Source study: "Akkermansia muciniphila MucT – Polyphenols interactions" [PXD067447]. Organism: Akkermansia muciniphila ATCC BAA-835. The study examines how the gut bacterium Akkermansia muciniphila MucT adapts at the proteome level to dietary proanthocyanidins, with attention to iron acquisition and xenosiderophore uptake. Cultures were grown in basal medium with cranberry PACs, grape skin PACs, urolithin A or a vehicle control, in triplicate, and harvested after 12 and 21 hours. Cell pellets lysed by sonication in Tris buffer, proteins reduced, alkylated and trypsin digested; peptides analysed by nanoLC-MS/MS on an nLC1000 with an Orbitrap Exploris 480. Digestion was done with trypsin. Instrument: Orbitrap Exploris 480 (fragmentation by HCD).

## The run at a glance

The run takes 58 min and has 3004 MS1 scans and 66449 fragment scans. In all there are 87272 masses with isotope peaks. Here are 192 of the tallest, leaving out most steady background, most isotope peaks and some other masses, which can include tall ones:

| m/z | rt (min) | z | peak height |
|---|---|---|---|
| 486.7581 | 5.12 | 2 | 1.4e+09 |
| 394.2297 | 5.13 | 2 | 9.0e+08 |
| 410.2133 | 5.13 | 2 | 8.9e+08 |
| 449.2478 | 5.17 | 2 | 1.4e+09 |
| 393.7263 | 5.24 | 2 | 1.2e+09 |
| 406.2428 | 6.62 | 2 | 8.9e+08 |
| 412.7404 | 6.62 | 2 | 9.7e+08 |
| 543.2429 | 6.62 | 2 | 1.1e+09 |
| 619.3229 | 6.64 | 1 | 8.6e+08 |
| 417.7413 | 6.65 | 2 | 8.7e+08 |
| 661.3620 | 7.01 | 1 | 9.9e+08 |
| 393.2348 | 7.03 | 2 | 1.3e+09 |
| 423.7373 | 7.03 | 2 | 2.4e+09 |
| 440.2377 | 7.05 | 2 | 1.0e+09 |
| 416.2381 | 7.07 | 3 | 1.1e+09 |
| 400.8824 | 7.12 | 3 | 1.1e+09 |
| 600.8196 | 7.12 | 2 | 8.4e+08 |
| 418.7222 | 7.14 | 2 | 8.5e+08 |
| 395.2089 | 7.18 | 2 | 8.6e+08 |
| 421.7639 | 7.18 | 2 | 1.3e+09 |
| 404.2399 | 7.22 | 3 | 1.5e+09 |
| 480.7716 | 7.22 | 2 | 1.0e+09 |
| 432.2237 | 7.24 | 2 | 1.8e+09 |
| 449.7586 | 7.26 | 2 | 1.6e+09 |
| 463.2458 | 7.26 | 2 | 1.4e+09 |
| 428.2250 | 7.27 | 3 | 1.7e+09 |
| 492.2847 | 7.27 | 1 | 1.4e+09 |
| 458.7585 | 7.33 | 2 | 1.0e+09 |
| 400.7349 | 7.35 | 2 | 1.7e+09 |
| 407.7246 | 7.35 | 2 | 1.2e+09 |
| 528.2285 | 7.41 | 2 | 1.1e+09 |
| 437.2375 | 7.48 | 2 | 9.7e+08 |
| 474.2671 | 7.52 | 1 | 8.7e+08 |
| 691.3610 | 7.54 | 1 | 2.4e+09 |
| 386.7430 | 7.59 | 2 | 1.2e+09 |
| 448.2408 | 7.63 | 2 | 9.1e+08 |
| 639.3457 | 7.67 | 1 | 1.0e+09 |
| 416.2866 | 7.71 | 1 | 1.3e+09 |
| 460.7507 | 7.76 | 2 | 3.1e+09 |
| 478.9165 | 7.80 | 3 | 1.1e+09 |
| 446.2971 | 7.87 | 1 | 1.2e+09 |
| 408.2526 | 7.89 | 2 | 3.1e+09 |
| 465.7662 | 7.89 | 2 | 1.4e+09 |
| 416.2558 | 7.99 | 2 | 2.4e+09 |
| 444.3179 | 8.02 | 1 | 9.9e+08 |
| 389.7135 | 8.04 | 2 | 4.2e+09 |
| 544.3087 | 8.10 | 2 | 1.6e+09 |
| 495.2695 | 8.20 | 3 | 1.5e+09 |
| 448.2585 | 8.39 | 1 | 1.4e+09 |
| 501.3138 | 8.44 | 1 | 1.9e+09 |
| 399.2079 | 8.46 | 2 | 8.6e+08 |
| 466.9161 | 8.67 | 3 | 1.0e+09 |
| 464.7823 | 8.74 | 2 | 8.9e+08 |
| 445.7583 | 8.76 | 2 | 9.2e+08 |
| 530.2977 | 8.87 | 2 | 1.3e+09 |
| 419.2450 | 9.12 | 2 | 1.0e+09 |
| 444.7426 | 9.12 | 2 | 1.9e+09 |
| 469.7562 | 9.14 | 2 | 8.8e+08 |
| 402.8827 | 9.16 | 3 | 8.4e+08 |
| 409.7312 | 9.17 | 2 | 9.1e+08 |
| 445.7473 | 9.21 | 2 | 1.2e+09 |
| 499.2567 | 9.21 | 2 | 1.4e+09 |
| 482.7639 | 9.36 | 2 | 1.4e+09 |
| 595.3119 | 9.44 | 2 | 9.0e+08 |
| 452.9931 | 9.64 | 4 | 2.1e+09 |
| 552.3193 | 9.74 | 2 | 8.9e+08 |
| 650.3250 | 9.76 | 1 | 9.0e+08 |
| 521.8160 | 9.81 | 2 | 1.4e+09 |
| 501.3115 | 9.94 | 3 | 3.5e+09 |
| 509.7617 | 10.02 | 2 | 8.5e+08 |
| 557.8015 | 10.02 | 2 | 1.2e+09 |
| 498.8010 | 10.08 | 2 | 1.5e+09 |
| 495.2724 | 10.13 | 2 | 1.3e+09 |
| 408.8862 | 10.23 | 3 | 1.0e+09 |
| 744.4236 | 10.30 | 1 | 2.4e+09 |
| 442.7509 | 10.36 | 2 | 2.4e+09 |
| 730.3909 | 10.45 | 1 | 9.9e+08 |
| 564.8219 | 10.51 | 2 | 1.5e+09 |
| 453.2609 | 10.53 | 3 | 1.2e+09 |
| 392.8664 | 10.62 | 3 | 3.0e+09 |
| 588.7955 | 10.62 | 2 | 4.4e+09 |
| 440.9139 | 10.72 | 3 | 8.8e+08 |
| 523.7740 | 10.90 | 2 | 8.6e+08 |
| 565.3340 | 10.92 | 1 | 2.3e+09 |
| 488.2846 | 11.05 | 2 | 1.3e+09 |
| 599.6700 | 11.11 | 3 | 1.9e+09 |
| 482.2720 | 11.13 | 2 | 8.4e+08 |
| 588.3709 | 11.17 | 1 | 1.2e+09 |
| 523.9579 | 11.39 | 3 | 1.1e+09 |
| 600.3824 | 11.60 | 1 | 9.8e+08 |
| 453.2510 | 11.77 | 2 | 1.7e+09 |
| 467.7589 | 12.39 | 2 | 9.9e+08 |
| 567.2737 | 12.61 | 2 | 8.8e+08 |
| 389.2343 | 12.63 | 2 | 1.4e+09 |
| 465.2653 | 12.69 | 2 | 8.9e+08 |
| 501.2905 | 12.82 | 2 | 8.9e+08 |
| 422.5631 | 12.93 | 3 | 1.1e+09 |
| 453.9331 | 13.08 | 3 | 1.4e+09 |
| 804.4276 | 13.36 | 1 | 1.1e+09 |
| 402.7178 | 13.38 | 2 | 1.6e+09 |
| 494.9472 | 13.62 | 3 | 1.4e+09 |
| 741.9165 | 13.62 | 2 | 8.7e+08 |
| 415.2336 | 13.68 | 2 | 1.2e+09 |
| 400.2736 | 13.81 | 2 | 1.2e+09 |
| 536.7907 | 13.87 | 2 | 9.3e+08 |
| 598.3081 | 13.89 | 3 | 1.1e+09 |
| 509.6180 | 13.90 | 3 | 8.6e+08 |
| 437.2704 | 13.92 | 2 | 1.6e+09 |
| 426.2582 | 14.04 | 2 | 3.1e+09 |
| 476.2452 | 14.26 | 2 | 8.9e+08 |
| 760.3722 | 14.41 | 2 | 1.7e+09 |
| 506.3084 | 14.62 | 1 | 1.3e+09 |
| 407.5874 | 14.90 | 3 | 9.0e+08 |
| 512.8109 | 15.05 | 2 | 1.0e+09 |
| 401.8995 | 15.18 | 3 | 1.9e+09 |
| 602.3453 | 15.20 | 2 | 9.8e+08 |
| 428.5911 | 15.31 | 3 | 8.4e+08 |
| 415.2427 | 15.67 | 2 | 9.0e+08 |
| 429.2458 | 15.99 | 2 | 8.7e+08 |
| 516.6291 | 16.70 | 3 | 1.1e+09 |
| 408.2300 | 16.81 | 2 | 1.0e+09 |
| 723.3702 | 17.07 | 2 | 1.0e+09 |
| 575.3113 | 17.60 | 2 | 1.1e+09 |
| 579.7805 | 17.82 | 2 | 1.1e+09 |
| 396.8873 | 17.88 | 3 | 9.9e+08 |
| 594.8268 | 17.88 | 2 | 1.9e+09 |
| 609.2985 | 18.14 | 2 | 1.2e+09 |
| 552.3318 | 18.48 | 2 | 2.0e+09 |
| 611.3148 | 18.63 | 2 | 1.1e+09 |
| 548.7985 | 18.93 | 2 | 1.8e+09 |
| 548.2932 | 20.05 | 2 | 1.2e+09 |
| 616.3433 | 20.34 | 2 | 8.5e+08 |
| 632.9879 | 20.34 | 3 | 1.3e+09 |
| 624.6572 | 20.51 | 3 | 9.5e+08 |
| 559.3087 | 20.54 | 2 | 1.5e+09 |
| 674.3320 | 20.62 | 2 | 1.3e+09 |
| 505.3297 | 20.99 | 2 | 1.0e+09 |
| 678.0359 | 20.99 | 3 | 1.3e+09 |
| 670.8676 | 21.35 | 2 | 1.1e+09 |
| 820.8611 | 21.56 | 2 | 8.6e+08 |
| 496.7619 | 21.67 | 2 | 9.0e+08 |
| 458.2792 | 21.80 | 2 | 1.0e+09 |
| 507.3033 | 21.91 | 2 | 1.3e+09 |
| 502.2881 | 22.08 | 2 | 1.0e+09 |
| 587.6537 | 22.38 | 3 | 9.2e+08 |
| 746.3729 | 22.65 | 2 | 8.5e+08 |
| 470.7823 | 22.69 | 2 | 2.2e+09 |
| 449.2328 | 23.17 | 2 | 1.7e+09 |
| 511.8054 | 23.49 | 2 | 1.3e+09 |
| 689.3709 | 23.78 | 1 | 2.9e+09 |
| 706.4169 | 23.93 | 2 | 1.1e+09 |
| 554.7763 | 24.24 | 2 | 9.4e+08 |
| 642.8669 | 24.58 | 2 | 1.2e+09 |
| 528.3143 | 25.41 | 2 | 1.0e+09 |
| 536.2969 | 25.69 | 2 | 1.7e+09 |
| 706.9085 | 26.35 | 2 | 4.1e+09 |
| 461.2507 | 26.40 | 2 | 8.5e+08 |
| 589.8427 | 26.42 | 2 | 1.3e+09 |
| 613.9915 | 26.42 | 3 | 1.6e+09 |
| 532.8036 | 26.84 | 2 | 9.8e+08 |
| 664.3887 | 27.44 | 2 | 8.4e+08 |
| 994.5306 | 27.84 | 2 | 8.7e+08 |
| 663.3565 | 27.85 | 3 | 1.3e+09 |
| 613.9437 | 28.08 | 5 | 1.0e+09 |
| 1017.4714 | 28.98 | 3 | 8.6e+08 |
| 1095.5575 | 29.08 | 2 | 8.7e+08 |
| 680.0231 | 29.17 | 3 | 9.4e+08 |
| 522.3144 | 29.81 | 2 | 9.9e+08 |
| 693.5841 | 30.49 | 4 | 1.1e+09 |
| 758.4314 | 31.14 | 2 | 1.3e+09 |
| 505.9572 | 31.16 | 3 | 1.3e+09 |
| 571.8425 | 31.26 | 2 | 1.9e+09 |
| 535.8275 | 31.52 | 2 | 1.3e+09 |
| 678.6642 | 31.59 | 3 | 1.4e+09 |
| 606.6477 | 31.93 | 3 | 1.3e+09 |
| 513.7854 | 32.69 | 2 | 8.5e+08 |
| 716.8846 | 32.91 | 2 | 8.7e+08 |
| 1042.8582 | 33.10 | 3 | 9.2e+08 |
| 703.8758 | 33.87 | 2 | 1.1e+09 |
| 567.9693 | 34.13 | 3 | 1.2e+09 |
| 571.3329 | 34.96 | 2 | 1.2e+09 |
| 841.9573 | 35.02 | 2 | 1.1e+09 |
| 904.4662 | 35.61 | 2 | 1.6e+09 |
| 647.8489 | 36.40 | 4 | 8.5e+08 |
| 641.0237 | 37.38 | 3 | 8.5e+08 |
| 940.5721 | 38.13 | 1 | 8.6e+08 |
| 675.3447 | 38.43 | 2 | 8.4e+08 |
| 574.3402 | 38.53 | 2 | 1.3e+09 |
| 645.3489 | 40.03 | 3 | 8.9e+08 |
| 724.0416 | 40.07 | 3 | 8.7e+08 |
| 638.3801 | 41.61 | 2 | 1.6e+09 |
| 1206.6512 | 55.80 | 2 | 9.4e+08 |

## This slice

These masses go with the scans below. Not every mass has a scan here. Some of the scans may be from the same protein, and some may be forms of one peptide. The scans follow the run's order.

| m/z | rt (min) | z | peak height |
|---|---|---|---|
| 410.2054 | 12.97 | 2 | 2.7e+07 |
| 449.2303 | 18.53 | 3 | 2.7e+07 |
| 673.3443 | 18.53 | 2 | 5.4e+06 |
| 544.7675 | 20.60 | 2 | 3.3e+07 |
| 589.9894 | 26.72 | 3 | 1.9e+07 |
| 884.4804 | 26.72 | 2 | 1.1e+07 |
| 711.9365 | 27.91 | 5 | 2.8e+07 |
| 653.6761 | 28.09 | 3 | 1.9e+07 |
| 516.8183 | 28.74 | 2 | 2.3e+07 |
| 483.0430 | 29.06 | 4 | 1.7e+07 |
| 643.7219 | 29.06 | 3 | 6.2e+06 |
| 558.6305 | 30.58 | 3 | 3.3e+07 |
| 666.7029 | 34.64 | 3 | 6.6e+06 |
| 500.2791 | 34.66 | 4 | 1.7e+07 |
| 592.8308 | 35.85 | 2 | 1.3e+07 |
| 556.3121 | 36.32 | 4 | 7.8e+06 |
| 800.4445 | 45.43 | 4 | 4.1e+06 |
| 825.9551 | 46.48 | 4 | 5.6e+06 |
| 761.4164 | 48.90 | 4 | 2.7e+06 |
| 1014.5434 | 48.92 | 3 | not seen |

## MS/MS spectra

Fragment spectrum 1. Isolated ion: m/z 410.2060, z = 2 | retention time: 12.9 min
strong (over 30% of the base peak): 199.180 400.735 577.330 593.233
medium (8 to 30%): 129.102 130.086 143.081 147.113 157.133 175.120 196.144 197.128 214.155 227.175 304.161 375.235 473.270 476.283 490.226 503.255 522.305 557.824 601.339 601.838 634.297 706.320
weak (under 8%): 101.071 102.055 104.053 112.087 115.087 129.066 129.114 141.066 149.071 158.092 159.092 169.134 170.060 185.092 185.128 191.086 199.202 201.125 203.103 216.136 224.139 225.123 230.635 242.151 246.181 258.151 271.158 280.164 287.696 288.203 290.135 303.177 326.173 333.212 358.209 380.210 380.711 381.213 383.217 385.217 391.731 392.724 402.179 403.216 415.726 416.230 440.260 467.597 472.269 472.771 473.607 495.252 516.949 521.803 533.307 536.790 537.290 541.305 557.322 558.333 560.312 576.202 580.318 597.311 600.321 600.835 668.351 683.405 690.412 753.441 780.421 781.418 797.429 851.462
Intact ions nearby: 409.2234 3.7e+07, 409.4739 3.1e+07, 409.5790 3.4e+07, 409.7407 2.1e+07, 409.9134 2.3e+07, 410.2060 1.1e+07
Match: LLCGEER - 0.98
Source protein: Protein translocase subunit SecA (secA, B2UPV6)
Peak annotations: imm(E) at 102.055; imm(R-NH3) at 112.087; imm(R) at 129.114; y1-NH3 at 158.092; y1 at 175.120; a2 at 199.180; b2 at 227.175; y2 at 304.161; y4 at 490.226; y5-NH3 at 576.202; y5 at 593.233; y6 at 706.320
Apparently also in the isolation window: QLTTSIR, 2+, precursor 409.74. Ions: b2 at 242.151; y2 at 288.203; y3 at 375.235; y4 at 476.283; y5 at 577.330; y6 at 690.412

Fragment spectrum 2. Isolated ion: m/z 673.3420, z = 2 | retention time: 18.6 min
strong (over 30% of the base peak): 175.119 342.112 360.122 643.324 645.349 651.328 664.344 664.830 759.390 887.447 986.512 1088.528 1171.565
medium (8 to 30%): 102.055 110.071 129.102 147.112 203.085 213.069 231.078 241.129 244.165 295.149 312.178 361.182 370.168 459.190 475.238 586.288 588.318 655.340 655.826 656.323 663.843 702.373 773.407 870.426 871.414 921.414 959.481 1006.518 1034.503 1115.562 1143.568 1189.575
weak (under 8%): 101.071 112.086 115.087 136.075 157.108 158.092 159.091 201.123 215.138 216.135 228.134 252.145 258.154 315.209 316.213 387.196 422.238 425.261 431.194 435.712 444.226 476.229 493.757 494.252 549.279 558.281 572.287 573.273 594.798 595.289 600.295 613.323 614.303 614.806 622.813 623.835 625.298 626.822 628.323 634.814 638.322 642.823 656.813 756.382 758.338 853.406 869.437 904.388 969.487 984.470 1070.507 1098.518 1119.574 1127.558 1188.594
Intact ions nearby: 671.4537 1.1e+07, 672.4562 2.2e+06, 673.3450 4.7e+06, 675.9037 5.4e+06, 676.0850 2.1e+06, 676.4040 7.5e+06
Match: TREWQGYLHR - 0.99
Source protein: Protein translocase subunit SecA (secA, B2UPV6)
Peak annotations: imm(Q) at 101.071; imm(E) at 102.055; imm(H) at 110.071; imm(R-NH3) at 112.086; imm(Y) at 136.075; y1-H2O at 157.108; y1-NH3 at 158.092; imm(W) at 159.091; y1 at 175.119; b2-NH3 at 241.129; b2 at 258.154; y2-NH3 at 295.149; y2 at 312.178; b3-NH3 at 370.168; b3 at 387.196; y3 at 425.261; b4 at 573.273; b9 2+ at 586.288; y4 at 588.318; y9-NH3 2+ at 614.303; y9-NH3 2+ isotope at 614.806; y9 2+ at 622.813; y5-NH3 at 628.323; y5 at 645.349; precursor-H2O 2+ at 664.344; precursor-NH3 2+ at 664.830; y6-NH3 at 756.382; y6 at 773.407; b7-NH3 at 904.388; b7 at 921.414; y7 at 959.481; b8 at 1034.503; y8-H2O at 1070.507; y8 at 1088.528; a9 at 1143.568; b9 at 1171.565

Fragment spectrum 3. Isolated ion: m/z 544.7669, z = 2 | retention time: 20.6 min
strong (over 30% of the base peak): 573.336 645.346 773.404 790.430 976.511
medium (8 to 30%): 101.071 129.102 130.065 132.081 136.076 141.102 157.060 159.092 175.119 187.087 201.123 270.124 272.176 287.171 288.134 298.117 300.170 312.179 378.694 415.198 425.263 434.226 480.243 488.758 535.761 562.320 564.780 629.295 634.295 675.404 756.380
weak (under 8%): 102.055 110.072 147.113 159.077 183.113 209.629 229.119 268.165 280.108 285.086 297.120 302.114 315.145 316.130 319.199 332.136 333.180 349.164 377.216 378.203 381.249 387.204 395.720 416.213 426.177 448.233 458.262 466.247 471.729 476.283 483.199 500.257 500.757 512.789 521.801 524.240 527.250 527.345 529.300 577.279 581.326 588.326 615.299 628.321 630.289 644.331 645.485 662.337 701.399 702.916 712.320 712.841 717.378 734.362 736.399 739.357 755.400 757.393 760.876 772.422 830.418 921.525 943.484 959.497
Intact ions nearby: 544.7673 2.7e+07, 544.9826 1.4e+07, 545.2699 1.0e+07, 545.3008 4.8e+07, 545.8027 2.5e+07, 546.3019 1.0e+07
Compared with scan 2, the neutral mass is about 257.15 Da lighter. Recurring here: scan 2's y1, y2, y3, y4, y5, y6 and y7. Moved by the same mass: scan 2's b4 to 316.130 (b2 here).
Match: EWQGYLHR - 0.99
Source protein: Protein translocase subunit SecA (secA, B2UPV6)
Peak annotations: imm(Q) at 101.071; a1 at 102.055; imm(H) at 110.072; imm(Y) at 136.076; imm(W) at 159.092; y1 at 175.119; a2 at 288.134; b2-H2O at 298.117; y2 at 312.179; b2 at 316.130; y6-NH3 2+ at 378.694; y6 2+ at 387.204; y3 at 425.263; b3-H2O at 426.177; y7-NH3 2+ at 471.729; y7 2+ at 480.243; b4-H2O at 483.199; precursor-H2O 2+ at 535.761; y4 at 588.326; y5-NH3 at 628.321; y5 at 645.346; y6-NH3 at 756.380; y6 at 773.404; y7 at 959.497
Apparently also in the isolation window: LWDIKTGEK, 2+, precursor 545.30. Ions: y1 at 147.113; b2 at 300.170; b3 at 415.198; y4 at 434.226; y5 at 562.320; y6 at 675.404; y7 at 790.430; b8 at 943.484; y8 at 976.511

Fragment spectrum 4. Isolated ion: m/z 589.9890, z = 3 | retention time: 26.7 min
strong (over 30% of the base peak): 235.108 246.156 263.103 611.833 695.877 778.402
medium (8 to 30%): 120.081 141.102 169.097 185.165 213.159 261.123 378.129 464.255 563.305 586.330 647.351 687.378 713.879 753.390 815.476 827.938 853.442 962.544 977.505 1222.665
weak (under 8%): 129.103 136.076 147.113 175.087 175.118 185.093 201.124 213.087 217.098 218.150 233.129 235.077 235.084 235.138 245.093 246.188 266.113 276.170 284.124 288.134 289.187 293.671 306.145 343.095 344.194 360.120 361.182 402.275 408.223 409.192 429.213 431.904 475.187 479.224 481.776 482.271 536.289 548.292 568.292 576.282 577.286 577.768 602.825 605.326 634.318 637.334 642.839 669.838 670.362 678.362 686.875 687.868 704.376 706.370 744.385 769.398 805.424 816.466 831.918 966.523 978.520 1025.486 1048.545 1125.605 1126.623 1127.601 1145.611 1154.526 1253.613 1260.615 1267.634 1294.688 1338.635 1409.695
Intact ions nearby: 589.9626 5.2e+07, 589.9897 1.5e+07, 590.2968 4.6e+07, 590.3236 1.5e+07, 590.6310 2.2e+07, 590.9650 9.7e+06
Match: IVEAAPREELEEIAAK - 0.99
Source protein: Protein translocase subunit SecA (secA, B2UPV6)
Peak annotations: y1-H2O at 129.103; y1 at 147.113; a2 at 185.165; y2-NH3 at 201.124; b2 at 213.159; y2 at 218.150; y3 at 289.187; y4 at 402.275; y11 2+ at 642.839; y12 2+ at 678.362; y13 2+ at 713.879; y14-H2O 2+ at 769.398; y14 2+ at 778.402; y15 2+ at 827.938; b9-H2O at 977.505
Apparently also in the isolation window: DFDPAPYFKTPKDAR, 3+, precursor 589.96. Ions: y1 at 175.118; y2 at 246.156; b2 at 263.103; y3 at 361.182; b3 at 378.129; y5 at 586.330; y6 at 687.378; y7 at 815.476; y8 at 962.544; y9 at 1125.605; y10 at 1222.665

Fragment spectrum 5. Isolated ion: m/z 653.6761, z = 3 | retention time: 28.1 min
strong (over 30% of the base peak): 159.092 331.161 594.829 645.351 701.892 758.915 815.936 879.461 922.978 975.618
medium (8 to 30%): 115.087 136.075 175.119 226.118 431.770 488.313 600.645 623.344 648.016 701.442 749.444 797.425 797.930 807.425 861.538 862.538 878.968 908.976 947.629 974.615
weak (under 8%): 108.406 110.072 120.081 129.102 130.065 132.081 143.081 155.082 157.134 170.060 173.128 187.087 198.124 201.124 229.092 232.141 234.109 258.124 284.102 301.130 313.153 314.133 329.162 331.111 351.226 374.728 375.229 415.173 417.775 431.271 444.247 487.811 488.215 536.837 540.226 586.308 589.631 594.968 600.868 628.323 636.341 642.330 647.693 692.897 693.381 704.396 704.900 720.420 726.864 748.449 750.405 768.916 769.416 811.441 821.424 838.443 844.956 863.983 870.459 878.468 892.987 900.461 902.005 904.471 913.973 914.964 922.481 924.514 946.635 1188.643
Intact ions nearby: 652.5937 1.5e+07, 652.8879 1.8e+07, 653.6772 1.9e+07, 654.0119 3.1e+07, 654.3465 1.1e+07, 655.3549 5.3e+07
Match: AAWNNITPQFDKLRER - 0.99
Source protein: Protein translocase subunit SecA (secA, B2UPV6)
Peak annotations: a2 at 115.087; imm(F) at 120.081; b2 at 143.081; imm(W) at 159.092; y1 at 175.119; b3 at 329.162; y5 2+ at 351.226; int WNN at 415.173; int PQFD at 488.215; b5-NH3 at 540.226; y9-NH3 2+ at 586.308; y9 2+ at 594.829; y10-H2O 2+ at 636.341; y10 2+ at 645.351; y11-NH3 2+ at 693.381; y5 at 701.442; y11 2+ at 701.892; y12-NH3 2+ at 750.405; y12 2+ at 758.915; y13-NH3 2+ at 807.425; y13 2+ at 815.936; y14-NH3 2+ at 900.461; y14 2+ at 908.976; y9 at 1188.643
Apparently also in the isolation window: VLRIEHLLPQS, 2+, precursor 652.89. Ions: y2 at 234.109; y3 at 331.161; y4 at 444.247; b6 at 748.449; b8 at 974.615

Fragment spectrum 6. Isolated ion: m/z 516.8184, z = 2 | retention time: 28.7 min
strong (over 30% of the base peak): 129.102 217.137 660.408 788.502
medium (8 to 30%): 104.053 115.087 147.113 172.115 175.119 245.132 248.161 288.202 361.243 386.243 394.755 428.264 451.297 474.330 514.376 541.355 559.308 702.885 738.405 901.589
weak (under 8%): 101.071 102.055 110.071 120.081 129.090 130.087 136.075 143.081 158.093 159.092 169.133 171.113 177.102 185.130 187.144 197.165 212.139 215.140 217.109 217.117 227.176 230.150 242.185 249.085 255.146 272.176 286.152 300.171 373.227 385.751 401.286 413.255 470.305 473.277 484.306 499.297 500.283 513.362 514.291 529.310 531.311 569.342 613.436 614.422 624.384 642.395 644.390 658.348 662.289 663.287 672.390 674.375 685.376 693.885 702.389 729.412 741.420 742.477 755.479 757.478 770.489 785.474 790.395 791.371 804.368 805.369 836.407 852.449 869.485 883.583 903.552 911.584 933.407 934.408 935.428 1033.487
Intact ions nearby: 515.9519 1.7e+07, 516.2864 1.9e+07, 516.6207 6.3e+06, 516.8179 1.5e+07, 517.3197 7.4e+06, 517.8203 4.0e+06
Match: MIKWILTK - 0.99
Source protein: Protein translocase subunit SecA (secA, B2UPV6)
Peak annotations: imm(M) at 104.053; y1-H2O at 129.102; y1-NH3 at 130.087; y1 at 147.113; imm(W) at 159.092; int LT-CO at 187.144; int LT at 215.140; a2 at 217.137; int IL at 227.176; y2-H2O at 230.150; int IK at 242.185; b2 at 245.132; y2 at 248.161; int WI-CO at 272.176; int WI at 300.171; y3 at 361.243; b3 at 373.227; y6-H2O 2+ at 385.751; y6-NH3 2+ at 386.243; y6 2+ at 394.755; int WIL at 413.255; int IKW at 428.264; y7 2+ at 451.297; y4 at 474.330; a4 at 531.311; b4 at 559.308; y5-H2O at 642.395; y5 at 660.408; b5 at 672.390; a6 at 757.478; y6-H2O at 770.489; b6 at 785.474; y6 at 788.502; y7-H2O at 883.583; y7 at 901.589
Apparently also in the isolation window: AAGFREGDEVILLR, 3+, precursor 515.95. Ions: b2 at 143.081; y1 at 175.119; y2 at 288.202; y3 at 401.286; y5 at 613.436; b8 at 804.368; b9 at 933.407

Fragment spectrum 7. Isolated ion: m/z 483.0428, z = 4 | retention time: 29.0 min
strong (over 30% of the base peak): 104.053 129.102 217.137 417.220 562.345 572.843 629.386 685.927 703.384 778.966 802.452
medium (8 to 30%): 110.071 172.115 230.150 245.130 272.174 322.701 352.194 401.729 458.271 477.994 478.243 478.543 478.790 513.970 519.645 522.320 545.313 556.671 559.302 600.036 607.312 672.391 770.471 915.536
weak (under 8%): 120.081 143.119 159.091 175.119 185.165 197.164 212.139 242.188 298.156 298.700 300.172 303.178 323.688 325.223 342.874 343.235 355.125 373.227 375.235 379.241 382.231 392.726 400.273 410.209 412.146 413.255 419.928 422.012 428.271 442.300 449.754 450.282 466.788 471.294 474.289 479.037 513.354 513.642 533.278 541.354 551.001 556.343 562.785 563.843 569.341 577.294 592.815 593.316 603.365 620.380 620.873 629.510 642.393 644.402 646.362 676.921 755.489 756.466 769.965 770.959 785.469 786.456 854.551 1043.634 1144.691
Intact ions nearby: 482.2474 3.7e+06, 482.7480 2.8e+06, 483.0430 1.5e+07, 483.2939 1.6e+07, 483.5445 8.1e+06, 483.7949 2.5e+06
Relative to scan 6, the neutral mass is about 896.52 Da heavier. Recurring here: that scan's b2, b3, b4, b5 and b6. Moved by the same mass: that scan's y1 to 1043.634 (y9 here), y2 to 1144.691 (y10 here).
Match: MIKWILTKIVGTKNQR - 0.99
Source protein: Protein translocase subunit SecA (secA, B2UPV6)
Peak annotations: imm(M) at 104.053; imm(W) at 159.091; y1 at 175.119; int TK-H2O at 212.139; a2 at 217.137; int TK at 230.150; int IK at 242.188; b2 at 245.130; int WI-CO at 272.174; int WI at 300.172; y2 at 303.178; y5 2+ at 323.688; int LTK-H2O at 325.223; int LTK at 343.235; y6 2+ at 352.194; b3 at 373.227; y10 3+ at 382.231; y7-H2O 2+ at 392.726; y7 2+ at 401.729; int WIL at 413.255; y3 at 417.220; y11 3+ at 419.928; y14 4+ at 422.012; int TKIV at 442.300; y8-NH3 2+ at 449.754; y15 4+ at 450.282; y8 2+ at 458.271; precursor-H2O 4+ at 478.543; precursor-NH3 4+ at 478.790; precursor-NH3 4+ isotope at 479.037; y13 3+ at 519.645; y9 2+ at 522.320; y4 at 545.313; b4 at 559.302; y14 3+ at 562.345; y10-H2O 2+ at 563.843; y10 2+ at 572.843; y15 3+ at 600.036; y11-H2O 2+ at 620.380; y11-NH3 2+ at 620.873; y11 2+ at 629.386; b11 2+ at 642.393; y5 at 646.362; b5 at 672.391; y12-H2O 2+ at 676.921; y12 2+ at 685.927; y6 at 703.384; y13-H2O 2+ at 769.965; y13 2+ at 778.966; b6 at 785.469; y7 at 802.452; y8 at 915.536; y9 at 1043.634; y10 at 1144.691

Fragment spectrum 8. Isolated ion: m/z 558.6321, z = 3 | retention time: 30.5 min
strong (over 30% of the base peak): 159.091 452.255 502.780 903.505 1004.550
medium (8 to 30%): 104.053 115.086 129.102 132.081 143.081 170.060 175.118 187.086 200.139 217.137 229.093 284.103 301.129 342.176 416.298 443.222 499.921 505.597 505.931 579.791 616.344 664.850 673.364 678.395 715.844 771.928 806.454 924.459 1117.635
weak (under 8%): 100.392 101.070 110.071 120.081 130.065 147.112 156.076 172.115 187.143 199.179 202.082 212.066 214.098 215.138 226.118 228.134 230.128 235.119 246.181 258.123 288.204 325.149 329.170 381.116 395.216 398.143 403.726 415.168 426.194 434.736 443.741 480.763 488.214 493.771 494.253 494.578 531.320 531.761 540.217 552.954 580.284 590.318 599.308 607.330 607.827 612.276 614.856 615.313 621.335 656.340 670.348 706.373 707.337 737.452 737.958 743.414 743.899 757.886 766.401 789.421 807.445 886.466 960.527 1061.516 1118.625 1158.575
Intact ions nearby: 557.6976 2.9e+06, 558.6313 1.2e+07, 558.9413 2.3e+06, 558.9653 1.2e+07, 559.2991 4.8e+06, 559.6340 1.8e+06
Relative to scan 5, the neutral mass is about 285.13 Da lighter. Recurring here: scan 5's b2 and y1. Shifted by that mass, divided by the ion's charge: that scan's y9 to 903.505 (y7 here), y9 2+ to 452.255 (y7 2+ here), y10 2+ to 502.780 (y8 2+ here), y12 2+ to 616.344 (y10 2+ here), y13 2+ to 673.364 (y11 2+ here).
Match: AAWNNITPQFDKLR - 0.99
Source protein: Protein translocase subunit SecA (secA, B2UPV6)
Peak annotations: imm(Q) at 101.070; a2 at 115.086; imm(F) at 120.081; b2 at 143.081; imm(W) at 159.091; y1 at 175.118; int IT-CO at 187.143; y3-NH3 2+ at 200.139; int IT at 215.138; int PQ at 226.118; int NI at 228.134; int NN at 229.093; int AW-CO at 230.128; int AW at 258.123; y2 at 288.204; int WN at 301.129; int NNI at 342.176; y6-NH3 2+ at 395.216; y6 2+ at 403.726; y3 at 416.298; int NNIT at 443.222; y7-NH3 2+ at 443.741; y7 2+ at 452.255; int PQFD at 488.214; y8-H2O 2+ at 493.771; y8 2+ at 502.780; y4 at 531.320; b5-NH3 at 540.217; precursor-NH3 3+ at 552.954; y10-NH3 2+ at 607.827; y10 2+ at 616.344; y11-NH3 2+ at 664.850; y11 2+ at 673.364; y5 at 678.395; y12-NH3 2+ at 757.886; y12 2+ at 766.401; y6-NH3 at 789.421; y6 at 806.454; y7 at 903.505; y8 at 1004.550; y9 at 1117.635

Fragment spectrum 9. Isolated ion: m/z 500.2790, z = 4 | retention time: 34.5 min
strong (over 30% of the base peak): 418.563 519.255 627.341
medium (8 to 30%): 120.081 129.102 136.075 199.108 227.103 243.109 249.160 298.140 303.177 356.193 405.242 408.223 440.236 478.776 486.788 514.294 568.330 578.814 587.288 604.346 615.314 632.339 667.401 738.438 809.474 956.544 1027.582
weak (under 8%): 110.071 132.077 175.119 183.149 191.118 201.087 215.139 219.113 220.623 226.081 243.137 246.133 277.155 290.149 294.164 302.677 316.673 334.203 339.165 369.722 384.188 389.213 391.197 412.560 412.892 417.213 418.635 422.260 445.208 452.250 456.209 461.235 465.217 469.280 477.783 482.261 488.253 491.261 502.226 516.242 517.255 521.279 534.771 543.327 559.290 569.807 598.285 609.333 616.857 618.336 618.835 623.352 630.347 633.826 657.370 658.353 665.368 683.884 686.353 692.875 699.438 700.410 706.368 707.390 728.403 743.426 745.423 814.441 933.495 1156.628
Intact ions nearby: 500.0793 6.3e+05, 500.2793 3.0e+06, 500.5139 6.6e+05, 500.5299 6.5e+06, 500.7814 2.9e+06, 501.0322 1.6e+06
Match: YLNQILPEAFAAVKHGAR - 0.99
Source protein: Protein translocase subunit SecA (secA, B2UPV6)
Peak annotations: imm(H) at 110.071; imm(F) at 120.081; imm(Y) at 136.075; y1 at 175.119; int AF-CO at 191.118; int PE-CO at 199.108; int EA at 201.087; int AF at 219.113; y4 2+ at 220.623; int PE at 227.103; int NQ at 243.109; a2 at 249.160; b2 at 277.155; int AFA at 290.149; int PEA at 298.140; y3 at 303.177; y6 2+ at 334.203; int LNQ at 356.193; y7 2+ at 369.722; b3 at 391.197; y8 2+ at 405.242; y12 3+ at 418.563; y4 at 440.236; int PEAF at 445.208; int LNQI at 469.280; y9 2+ at 478.776; a4 at 491.261; b4-NH3 at 502.226; y10 2+ at 514.294; int PEAFA at 516.242; b4 at 519.255; y5 at 568.330; y11-H2O 2+ at 569.807; y11 2+ at 578.814; a5 at 604.346; b5-NH3 at 615.314; y12-H2O 2+ at 618.336; y12 2+ at 627.341; b5 at 632.339; y6 at 667.401; y13 2+ at 683.884; b6-NH3 at 728.403; y7 at 738.438; b6 at 745.423; y8 at 809.474; y9 at 956.544; y10 at 1027.582; y11 at 1156.628

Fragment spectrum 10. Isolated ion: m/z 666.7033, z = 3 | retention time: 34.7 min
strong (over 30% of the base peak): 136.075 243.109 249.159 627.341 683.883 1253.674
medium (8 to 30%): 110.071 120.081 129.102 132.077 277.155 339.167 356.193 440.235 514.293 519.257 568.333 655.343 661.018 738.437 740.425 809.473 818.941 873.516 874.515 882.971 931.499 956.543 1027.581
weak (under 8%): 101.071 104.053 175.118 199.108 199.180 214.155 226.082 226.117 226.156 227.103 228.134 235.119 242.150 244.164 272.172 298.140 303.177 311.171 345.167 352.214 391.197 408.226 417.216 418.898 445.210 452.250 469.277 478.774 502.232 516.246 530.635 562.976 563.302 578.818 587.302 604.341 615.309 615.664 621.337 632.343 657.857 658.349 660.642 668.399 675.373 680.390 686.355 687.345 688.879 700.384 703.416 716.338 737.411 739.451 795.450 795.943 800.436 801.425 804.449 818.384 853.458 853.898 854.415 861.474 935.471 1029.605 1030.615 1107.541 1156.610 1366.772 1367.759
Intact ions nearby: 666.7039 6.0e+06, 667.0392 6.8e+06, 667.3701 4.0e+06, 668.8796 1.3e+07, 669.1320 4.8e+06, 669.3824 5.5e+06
Same neutral mass as scan 9, at another charge and at about the same time. The peaks in common include that scan's y9, y9 2+, y10, y10 2+, y11, y11 2+, y12 2+ and y13 2+.
Match: YLNQILPEAFAAVKHGAR - 0.99
Source protein: Protein translocase subunit SecA (secA, B2UPV6)
Peak annotations: imm(Q) at 101.071; imm(H) at 110.071; imm(F) at 120.081; imm(Y) at 136.075; y1 at 175.118; int PE-CO at 199.108; int QI-CO at 214.155; int PE at 227.103; int LN at 228.134; int QI at 242.150; int NQ at 243.109; a2 at 249.159; b2 at 277.155; int PEA at 298.140; y3 at 303.177; int LNQ at 356.193; b3 at 391.197; y4 at 440.235; int PEAF at 445.210; int LNQI at 469.277; y9 2+ at 478.774; b4-NH3 at 502.232; y10 2+ at 514.293; int PEAFA at 516.246; b4 at 519.257; y5 at 568.333; y11 2+ at 578.818; a5 at 604.341; b5-NH3 at 615.309; y12 2+ at 627.341; b5 at 632.343; precursor-NH3 3+ at 661.018; y13-NH3 2+ at 675.373; y13 2+ at 683.883; y7 at 738.437; y14 2+ at 740.425; y15-H2O 2+ at 795.450; y15-NH3 2+ at 795.943; y15 2+ at 804.449; y8 at 809.473; y16 2+ at 861.474; y9 at 956.543; y10 at 1027.581; y11 at 1156.610; y12 at 1253.674; y13 at 1366.772

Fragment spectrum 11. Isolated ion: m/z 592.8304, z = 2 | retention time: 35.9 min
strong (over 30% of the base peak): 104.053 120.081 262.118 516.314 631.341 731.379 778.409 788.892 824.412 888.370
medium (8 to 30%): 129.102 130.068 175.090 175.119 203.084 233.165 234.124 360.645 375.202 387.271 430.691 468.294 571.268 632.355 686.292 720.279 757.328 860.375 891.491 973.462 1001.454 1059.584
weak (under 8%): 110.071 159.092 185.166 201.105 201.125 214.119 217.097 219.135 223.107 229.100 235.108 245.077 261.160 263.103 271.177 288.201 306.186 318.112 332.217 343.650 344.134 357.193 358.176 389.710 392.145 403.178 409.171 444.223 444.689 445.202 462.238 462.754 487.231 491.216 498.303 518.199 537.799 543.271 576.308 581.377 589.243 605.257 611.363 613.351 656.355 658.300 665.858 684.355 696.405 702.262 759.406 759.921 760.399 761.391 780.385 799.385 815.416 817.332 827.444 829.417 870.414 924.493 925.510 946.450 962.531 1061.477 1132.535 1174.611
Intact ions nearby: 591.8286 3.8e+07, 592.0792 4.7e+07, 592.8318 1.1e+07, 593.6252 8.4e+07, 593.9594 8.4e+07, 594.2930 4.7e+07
Match: FLPMDLPPVR - 0.90
Source protein: Protein translocase subunit SecA (secA, B2UPV6)
Peak annotations: imm(M) at 104.053; imm(F) at 120.081; y1 at 175.119; a2 at 233.165; b2 at 261.160; y8 2+ at 462.754; y4 at 468.294; y5 at 581.377; y6 at 696.405; y7 at 827.444; y8 at 924.493
Apparently also in the isolation window: MADMRDPAIFDEVLR, 3+, precursor 593.62. Ions: b2 at 203.084; y2 at 288.201; b3 at 318.112; y3 at 387.271; y4 at 516.314; b5 at 605.257; y5 at 631.341; b6 at 720.279; y6 at 778.409; b7 at 817.332; b8 at 888.370; y7 at 891.491; y8 at 962.531; b9 at 1001.454; y9 at 1059.584; y10 at 1174.611

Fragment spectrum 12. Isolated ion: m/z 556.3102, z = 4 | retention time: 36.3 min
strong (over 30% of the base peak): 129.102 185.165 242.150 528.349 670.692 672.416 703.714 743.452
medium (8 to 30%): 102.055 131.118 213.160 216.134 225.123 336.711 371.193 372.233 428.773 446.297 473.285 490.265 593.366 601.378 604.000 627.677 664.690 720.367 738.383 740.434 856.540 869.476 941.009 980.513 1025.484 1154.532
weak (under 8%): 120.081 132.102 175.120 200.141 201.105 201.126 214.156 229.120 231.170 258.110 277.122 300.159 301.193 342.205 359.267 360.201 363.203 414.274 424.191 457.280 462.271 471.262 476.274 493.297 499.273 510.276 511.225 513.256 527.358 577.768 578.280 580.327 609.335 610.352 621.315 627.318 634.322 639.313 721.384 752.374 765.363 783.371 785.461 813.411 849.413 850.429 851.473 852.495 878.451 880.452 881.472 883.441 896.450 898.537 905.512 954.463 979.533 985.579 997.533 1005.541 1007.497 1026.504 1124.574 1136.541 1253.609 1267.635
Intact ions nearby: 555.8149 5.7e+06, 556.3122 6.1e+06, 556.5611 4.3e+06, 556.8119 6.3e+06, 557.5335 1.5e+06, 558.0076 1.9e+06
Compared with scan 4, this peptide measures about 454.27 Da heavier. Shared peaks include that scan's b2. Moved by the same mass, divided by the ion's charge: scan 4's y1 to 601.378 (y5 here), y2 to 672.416 (y6 here), y3 to 743.452 (y7 here), y4 to 856.540 (y8 here), y12 2+ to 905.512 (y16 2+ here).
Match: IVEAAPREELEEIAAKLNAR - 0.99
Source protein: Protein translocase subunit SecA (secA, B2UPV6)
Peak annotations: imm(E) at 102.055; y1 at 175.120; a2 at 185.165; int AK at 200.141; int VE-CO at 201.126; b2 at 213.160; int VE at 229.120; y5 2+ at 301.193; y6 2+ at 336.711; b3 at 342.205; y3 at 360.201; int VEAA at 371.193; y7 2+ at 372.233; y8 2+ at 428.773; y4 at 473.285; y9 2+ at 493.297; y15 3+ at 580.327; y5 at 601.378; y16 3+ at 604.000; y17 3+ at 627.677; y18 3+ at 670.692; y6 at 672.416; y19 3+ at 703.714; y7 at 743.452; y8 at 856.540; y16 2+ at 905.512; y17 2+ at 941.009; b18-NH3 2+ at 980.513; y9 at 985.579; y18 2+ at 1005.541

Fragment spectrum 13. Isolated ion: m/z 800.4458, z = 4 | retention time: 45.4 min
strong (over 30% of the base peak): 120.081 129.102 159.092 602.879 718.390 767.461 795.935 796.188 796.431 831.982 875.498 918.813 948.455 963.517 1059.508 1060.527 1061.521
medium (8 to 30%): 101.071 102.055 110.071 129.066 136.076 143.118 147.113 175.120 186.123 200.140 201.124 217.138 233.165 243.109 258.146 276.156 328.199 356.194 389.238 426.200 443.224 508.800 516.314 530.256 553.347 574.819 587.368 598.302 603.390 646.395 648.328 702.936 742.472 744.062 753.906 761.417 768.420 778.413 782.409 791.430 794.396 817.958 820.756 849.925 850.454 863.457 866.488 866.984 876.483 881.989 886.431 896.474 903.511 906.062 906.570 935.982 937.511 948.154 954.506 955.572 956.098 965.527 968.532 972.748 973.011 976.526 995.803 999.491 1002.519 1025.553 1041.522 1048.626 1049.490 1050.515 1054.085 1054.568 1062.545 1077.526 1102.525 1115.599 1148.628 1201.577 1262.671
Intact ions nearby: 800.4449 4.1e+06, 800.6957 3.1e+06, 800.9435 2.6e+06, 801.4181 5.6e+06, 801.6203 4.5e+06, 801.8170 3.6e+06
Match: RLRPIVEQIVSIEESWNGKGQEFLLEK with an M+1 precursor - 0.90
Source protein: Protein translocase subunit SecA (secA, B2UPV6)
Peak annotations: imm(Q) at 101.071; imm(E) at 102.055; imm(F) at 120.081; y1-H2O at 129.102; y1 at 147.113; imm(W) at 159.092; b4 3+ at 175.120; y2-H2O at 258.146; y2 at 276.156; y3 at 389.238; int KGQE at 443.224; b9 2+ at 553.347; y10 2+ at 574.819; b10 2+ at 602.879; b11 2+ at 646.395; b12 2+ at 702.936; y6-NH3 at 761.417; b13 2+ at 767.461; precursor-NH3 4+ at 795.935; precursor-NH3 4+ isotope at 796.188; b14 2+ at 831.982; b22 3+ at 850.454; b15-H2O 2+ at 866.488; b15-NH3 2+ at 866.984; b15 2+ at 875.498; y8 at 963.517; b16 2+ at 968.532; b17 2+ at 1025.553; y10 at 1148.628; y11 at 1262.671

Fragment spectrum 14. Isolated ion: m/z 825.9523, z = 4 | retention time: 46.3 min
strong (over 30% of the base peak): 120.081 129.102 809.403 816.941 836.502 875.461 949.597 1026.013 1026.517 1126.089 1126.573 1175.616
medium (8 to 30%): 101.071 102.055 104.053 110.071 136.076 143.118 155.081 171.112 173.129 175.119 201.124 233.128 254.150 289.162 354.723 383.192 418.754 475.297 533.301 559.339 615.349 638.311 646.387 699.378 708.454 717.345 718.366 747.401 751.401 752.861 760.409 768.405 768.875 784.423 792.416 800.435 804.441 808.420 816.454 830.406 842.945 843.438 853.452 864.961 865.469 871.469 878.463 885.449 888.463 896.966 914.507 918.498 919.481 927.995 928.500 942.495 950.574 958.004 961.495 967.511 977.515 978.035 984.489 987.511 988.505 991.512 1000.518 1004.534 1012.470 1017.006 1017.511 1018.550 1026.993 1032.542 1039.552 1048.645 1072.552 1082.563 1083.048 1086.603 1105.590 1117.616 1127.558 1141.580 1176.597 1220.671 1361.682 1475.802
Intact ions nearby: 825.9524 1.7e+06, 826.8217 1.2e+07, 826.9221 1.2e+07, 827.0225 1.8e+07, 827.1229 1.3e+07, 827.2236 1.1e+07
Match: LRPIVEQIVSIEESWNGKGQEFLLEKTR with an M+2 precursor - 0.99
Source protein: Protein translocase subunit SecA (secA, B2UPV6)
Peak annotations: imm(Q) at 101.071; imm(E) at 102.055; imm(F) at 120.081; y1 at 175.119; b6 2+ at 354.723; b7 2+ at 418.754; b8 2+ at 475.297; y4 at 533.301; b10-H2O 2+ at 559.339; y5 at 646.387; b6 at 708.454; y13-H2O 2+ at 751.401; y13 2+ at 760.409; b7 at 836.502; y14 2+ at 853.452; y15-NH3 2+ at 888.463; y15 2+ at 896.966; b8 at 949.597; y16 2+ at 961.495; b17-NH3 2+ at 967.511; y17-H2O 2+ at 1017.006; y17-NH3 2+ at 1017.511; y8-NH3 at 1018.550; y17 2+ at 1026.013; y17 2+ isotope at 1026.517; b9 at 1048.645; y18 2+ at 1082.563; y19 2+ at 1126.089; y20 2+ at 1175.616; y10 at 1220.671

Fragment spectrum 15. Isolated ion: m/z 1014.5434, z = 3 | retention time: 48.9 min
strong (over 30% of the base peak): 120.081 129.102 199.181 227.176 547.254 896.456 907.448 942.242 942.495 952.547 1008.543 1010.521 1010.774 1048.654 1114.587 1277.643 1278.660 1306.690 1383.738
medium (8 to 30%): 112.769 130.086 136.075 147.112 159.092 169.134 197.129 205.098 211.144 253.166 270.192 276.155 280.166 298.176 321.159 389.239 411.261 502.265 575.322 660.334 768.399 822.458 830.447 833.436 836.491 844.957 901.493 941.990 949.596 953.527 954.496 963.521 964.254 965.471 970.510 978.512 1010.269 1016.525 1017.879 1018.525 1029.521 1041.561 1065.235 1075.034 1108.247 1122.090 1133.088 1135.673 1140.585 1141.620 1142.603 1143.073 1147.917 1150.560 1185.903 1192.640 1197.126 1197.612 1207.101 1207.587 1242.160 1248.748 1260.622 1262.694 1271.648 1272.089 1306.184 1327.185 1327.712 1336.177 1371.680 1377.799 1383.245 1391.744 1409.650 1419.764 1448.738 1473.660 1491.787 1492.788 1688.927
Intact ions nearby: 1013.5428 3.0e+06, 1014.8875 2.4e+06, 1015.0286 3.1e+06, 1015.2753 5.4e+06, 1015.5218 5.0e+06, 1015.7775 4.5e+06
Match: LRPIVEQIVSIEESWNGKGQEFLLEK - 0.90
Source protein: Protein translocase subunit SecA (secA, B2UPV6)
Peak annotations: imm(F) at 120.081; y1-H2O at 129.102; y1-NH3 at 130.086; y1 at 147.112; imm(W) at 159.092; b2-NH3 at 253.166; b2 at 270.192; y2 at 276.155; y3 at 389.239; y13 2+ at 768.399; b7 at 836.491; b8 at 949.596; y8 at 963.521; precursor-H2O 3+ at 1008.543; b9 at 1048.654; b10 at 1135.673; b21 2+ at 1197.126; b11 at 1248.748; y11 at 1262.694; b23 2+ at 1327.185; b12 at 1377.799; b24 2+ at 1383.738; y12 at 1448.738

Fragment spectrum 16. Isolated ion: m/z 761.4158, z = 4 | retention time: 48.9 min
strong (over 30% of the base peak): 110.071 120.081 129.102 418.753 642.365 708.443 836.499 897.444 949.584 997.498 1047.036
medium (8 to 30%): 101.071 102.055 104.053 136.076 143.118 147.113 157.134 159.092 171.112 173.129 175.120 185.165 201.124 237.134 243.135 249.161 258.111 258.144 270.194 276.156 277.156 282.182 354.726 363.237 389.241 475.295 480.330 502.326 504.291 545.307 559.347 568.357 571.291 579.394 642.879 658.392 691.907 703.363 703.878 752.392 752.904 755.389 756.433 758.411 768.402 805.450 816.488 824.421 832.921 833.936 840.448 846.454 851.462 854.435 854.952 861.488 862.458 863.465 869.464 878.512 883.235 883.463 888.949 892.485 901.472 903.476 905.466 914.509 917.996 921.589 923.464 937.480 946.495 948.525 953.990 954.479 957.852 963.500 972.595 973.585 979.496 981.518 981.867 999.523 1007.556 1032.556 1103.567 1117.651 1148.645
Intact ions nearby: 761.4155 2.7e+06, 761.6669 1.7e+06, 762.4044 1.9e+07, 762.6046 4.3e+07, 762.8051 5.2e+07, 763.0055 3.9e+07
Match: LRPIVEQIVSIEESWNGKGQEFLLEK with an M+1 precursor - 0.99
Source protein: Protein translocase subunit SecA (secA, B2UPV6)
Peak annotations: imm(Q) at 101.071; imm(E) at 102.055; imm(F) at 120.081; y1-H2O at 129.102; y1 at 147.113; imm(W) at 159.092; int SI-CO at 173.129; b3-H2O 2+ at 175.120; int SI at 201.124; int IE at 243.135; int EQ at 258.111; y2-H2O at 258.144; b2 at 270.194; y2 at 276.156; b6 2+ at 354.726; y3 at 389.241; b7 2+ at 418.753; b8 2+ at 475.295; b4 at 480.330; y4 at 502.326; b10-H2O 2+ at 559.347; b5 at 579.394; b6 at 708.443; y13 2+ at 768.402; y14-NH3 2+ at 824.421; y14 2+ at 832.921; b7 at 836.499; y23 3+ at 892.485; y15 2+ at 897.444; a8 at 921.589; y8-NH3 at 946.495; b8 at 949.584; y16 2+ at 953.990; y17 2+ at 997.498; y18 2+ at 1047.036; y19 2+ at 1103.567; y10 at 1148.645

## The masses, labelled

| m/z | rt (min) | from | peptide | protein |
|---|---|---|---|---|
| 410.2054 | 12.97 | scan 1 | LLCGEER | secA |
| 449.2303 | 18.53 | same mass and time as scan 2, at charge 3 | TREWQGYLHR | secA |
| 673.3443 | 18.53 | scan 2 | TREWQGYLHR | secA |
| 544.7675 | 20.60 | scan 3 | EWQGYLHR | secA |
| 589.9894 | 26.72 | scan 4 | IVEAAPREELEEIAAK | secA |
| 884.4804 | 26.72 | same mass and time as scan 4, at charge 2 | IVEAAPREELEEIAAK | secA |
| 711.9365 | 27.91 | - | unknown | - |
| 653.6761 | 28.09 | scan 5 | AAWNNITPQFDKLRER | secA |
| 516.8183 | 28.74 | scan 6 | MIKWILTK | secA |
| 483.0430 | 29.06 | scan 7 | MIKWILTKIVGTKNQR | secA |
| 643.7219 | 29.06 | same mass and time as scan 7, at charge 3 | MIKWILTKIVGTKNQR | secA |
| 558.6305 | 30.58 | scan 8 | AAWNNITPQFDKLR | secA |
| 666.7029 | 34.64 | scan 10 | YLNQILPEAFAAVKHGAR | secA |
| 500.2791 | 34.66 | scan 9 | YLNQILPEAFAAVKHGAR | secA |
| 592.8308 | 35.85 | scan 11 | FLPMDLPPVR | secA |
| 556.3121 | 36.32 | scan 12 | IVEAAPREELEEIAAKLNAR | secA |
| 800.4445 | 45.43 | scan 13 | RLRPIVEQIVSIEESWNGKGQEFLLEK with an M+1 precursor | secA |
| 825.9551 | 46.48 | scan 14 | LRPIVEQIVSIEESWNGKGQEFLLEKTR with an M+2 precursor | secA |
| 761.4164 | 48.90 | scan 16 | LRPIVEQIVSIEESWNGKGQEFLLEK with an M+1 precursor | secA |
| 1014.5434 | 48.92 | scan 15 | LRPIVEQIVSIEESWNGKGQEFLLEK | secA |

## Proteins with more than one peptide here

- Scans 1, 2, 3, 4, 5, 6, 7, 8, 9, 10, 11, 12, 13, 14, 15 and 16: 14 peptides of Protein translocase subunit SecA (secA, B2UPV6). These scans cover residues 1-16, 20-86 and 112-152 of its 1117 residues.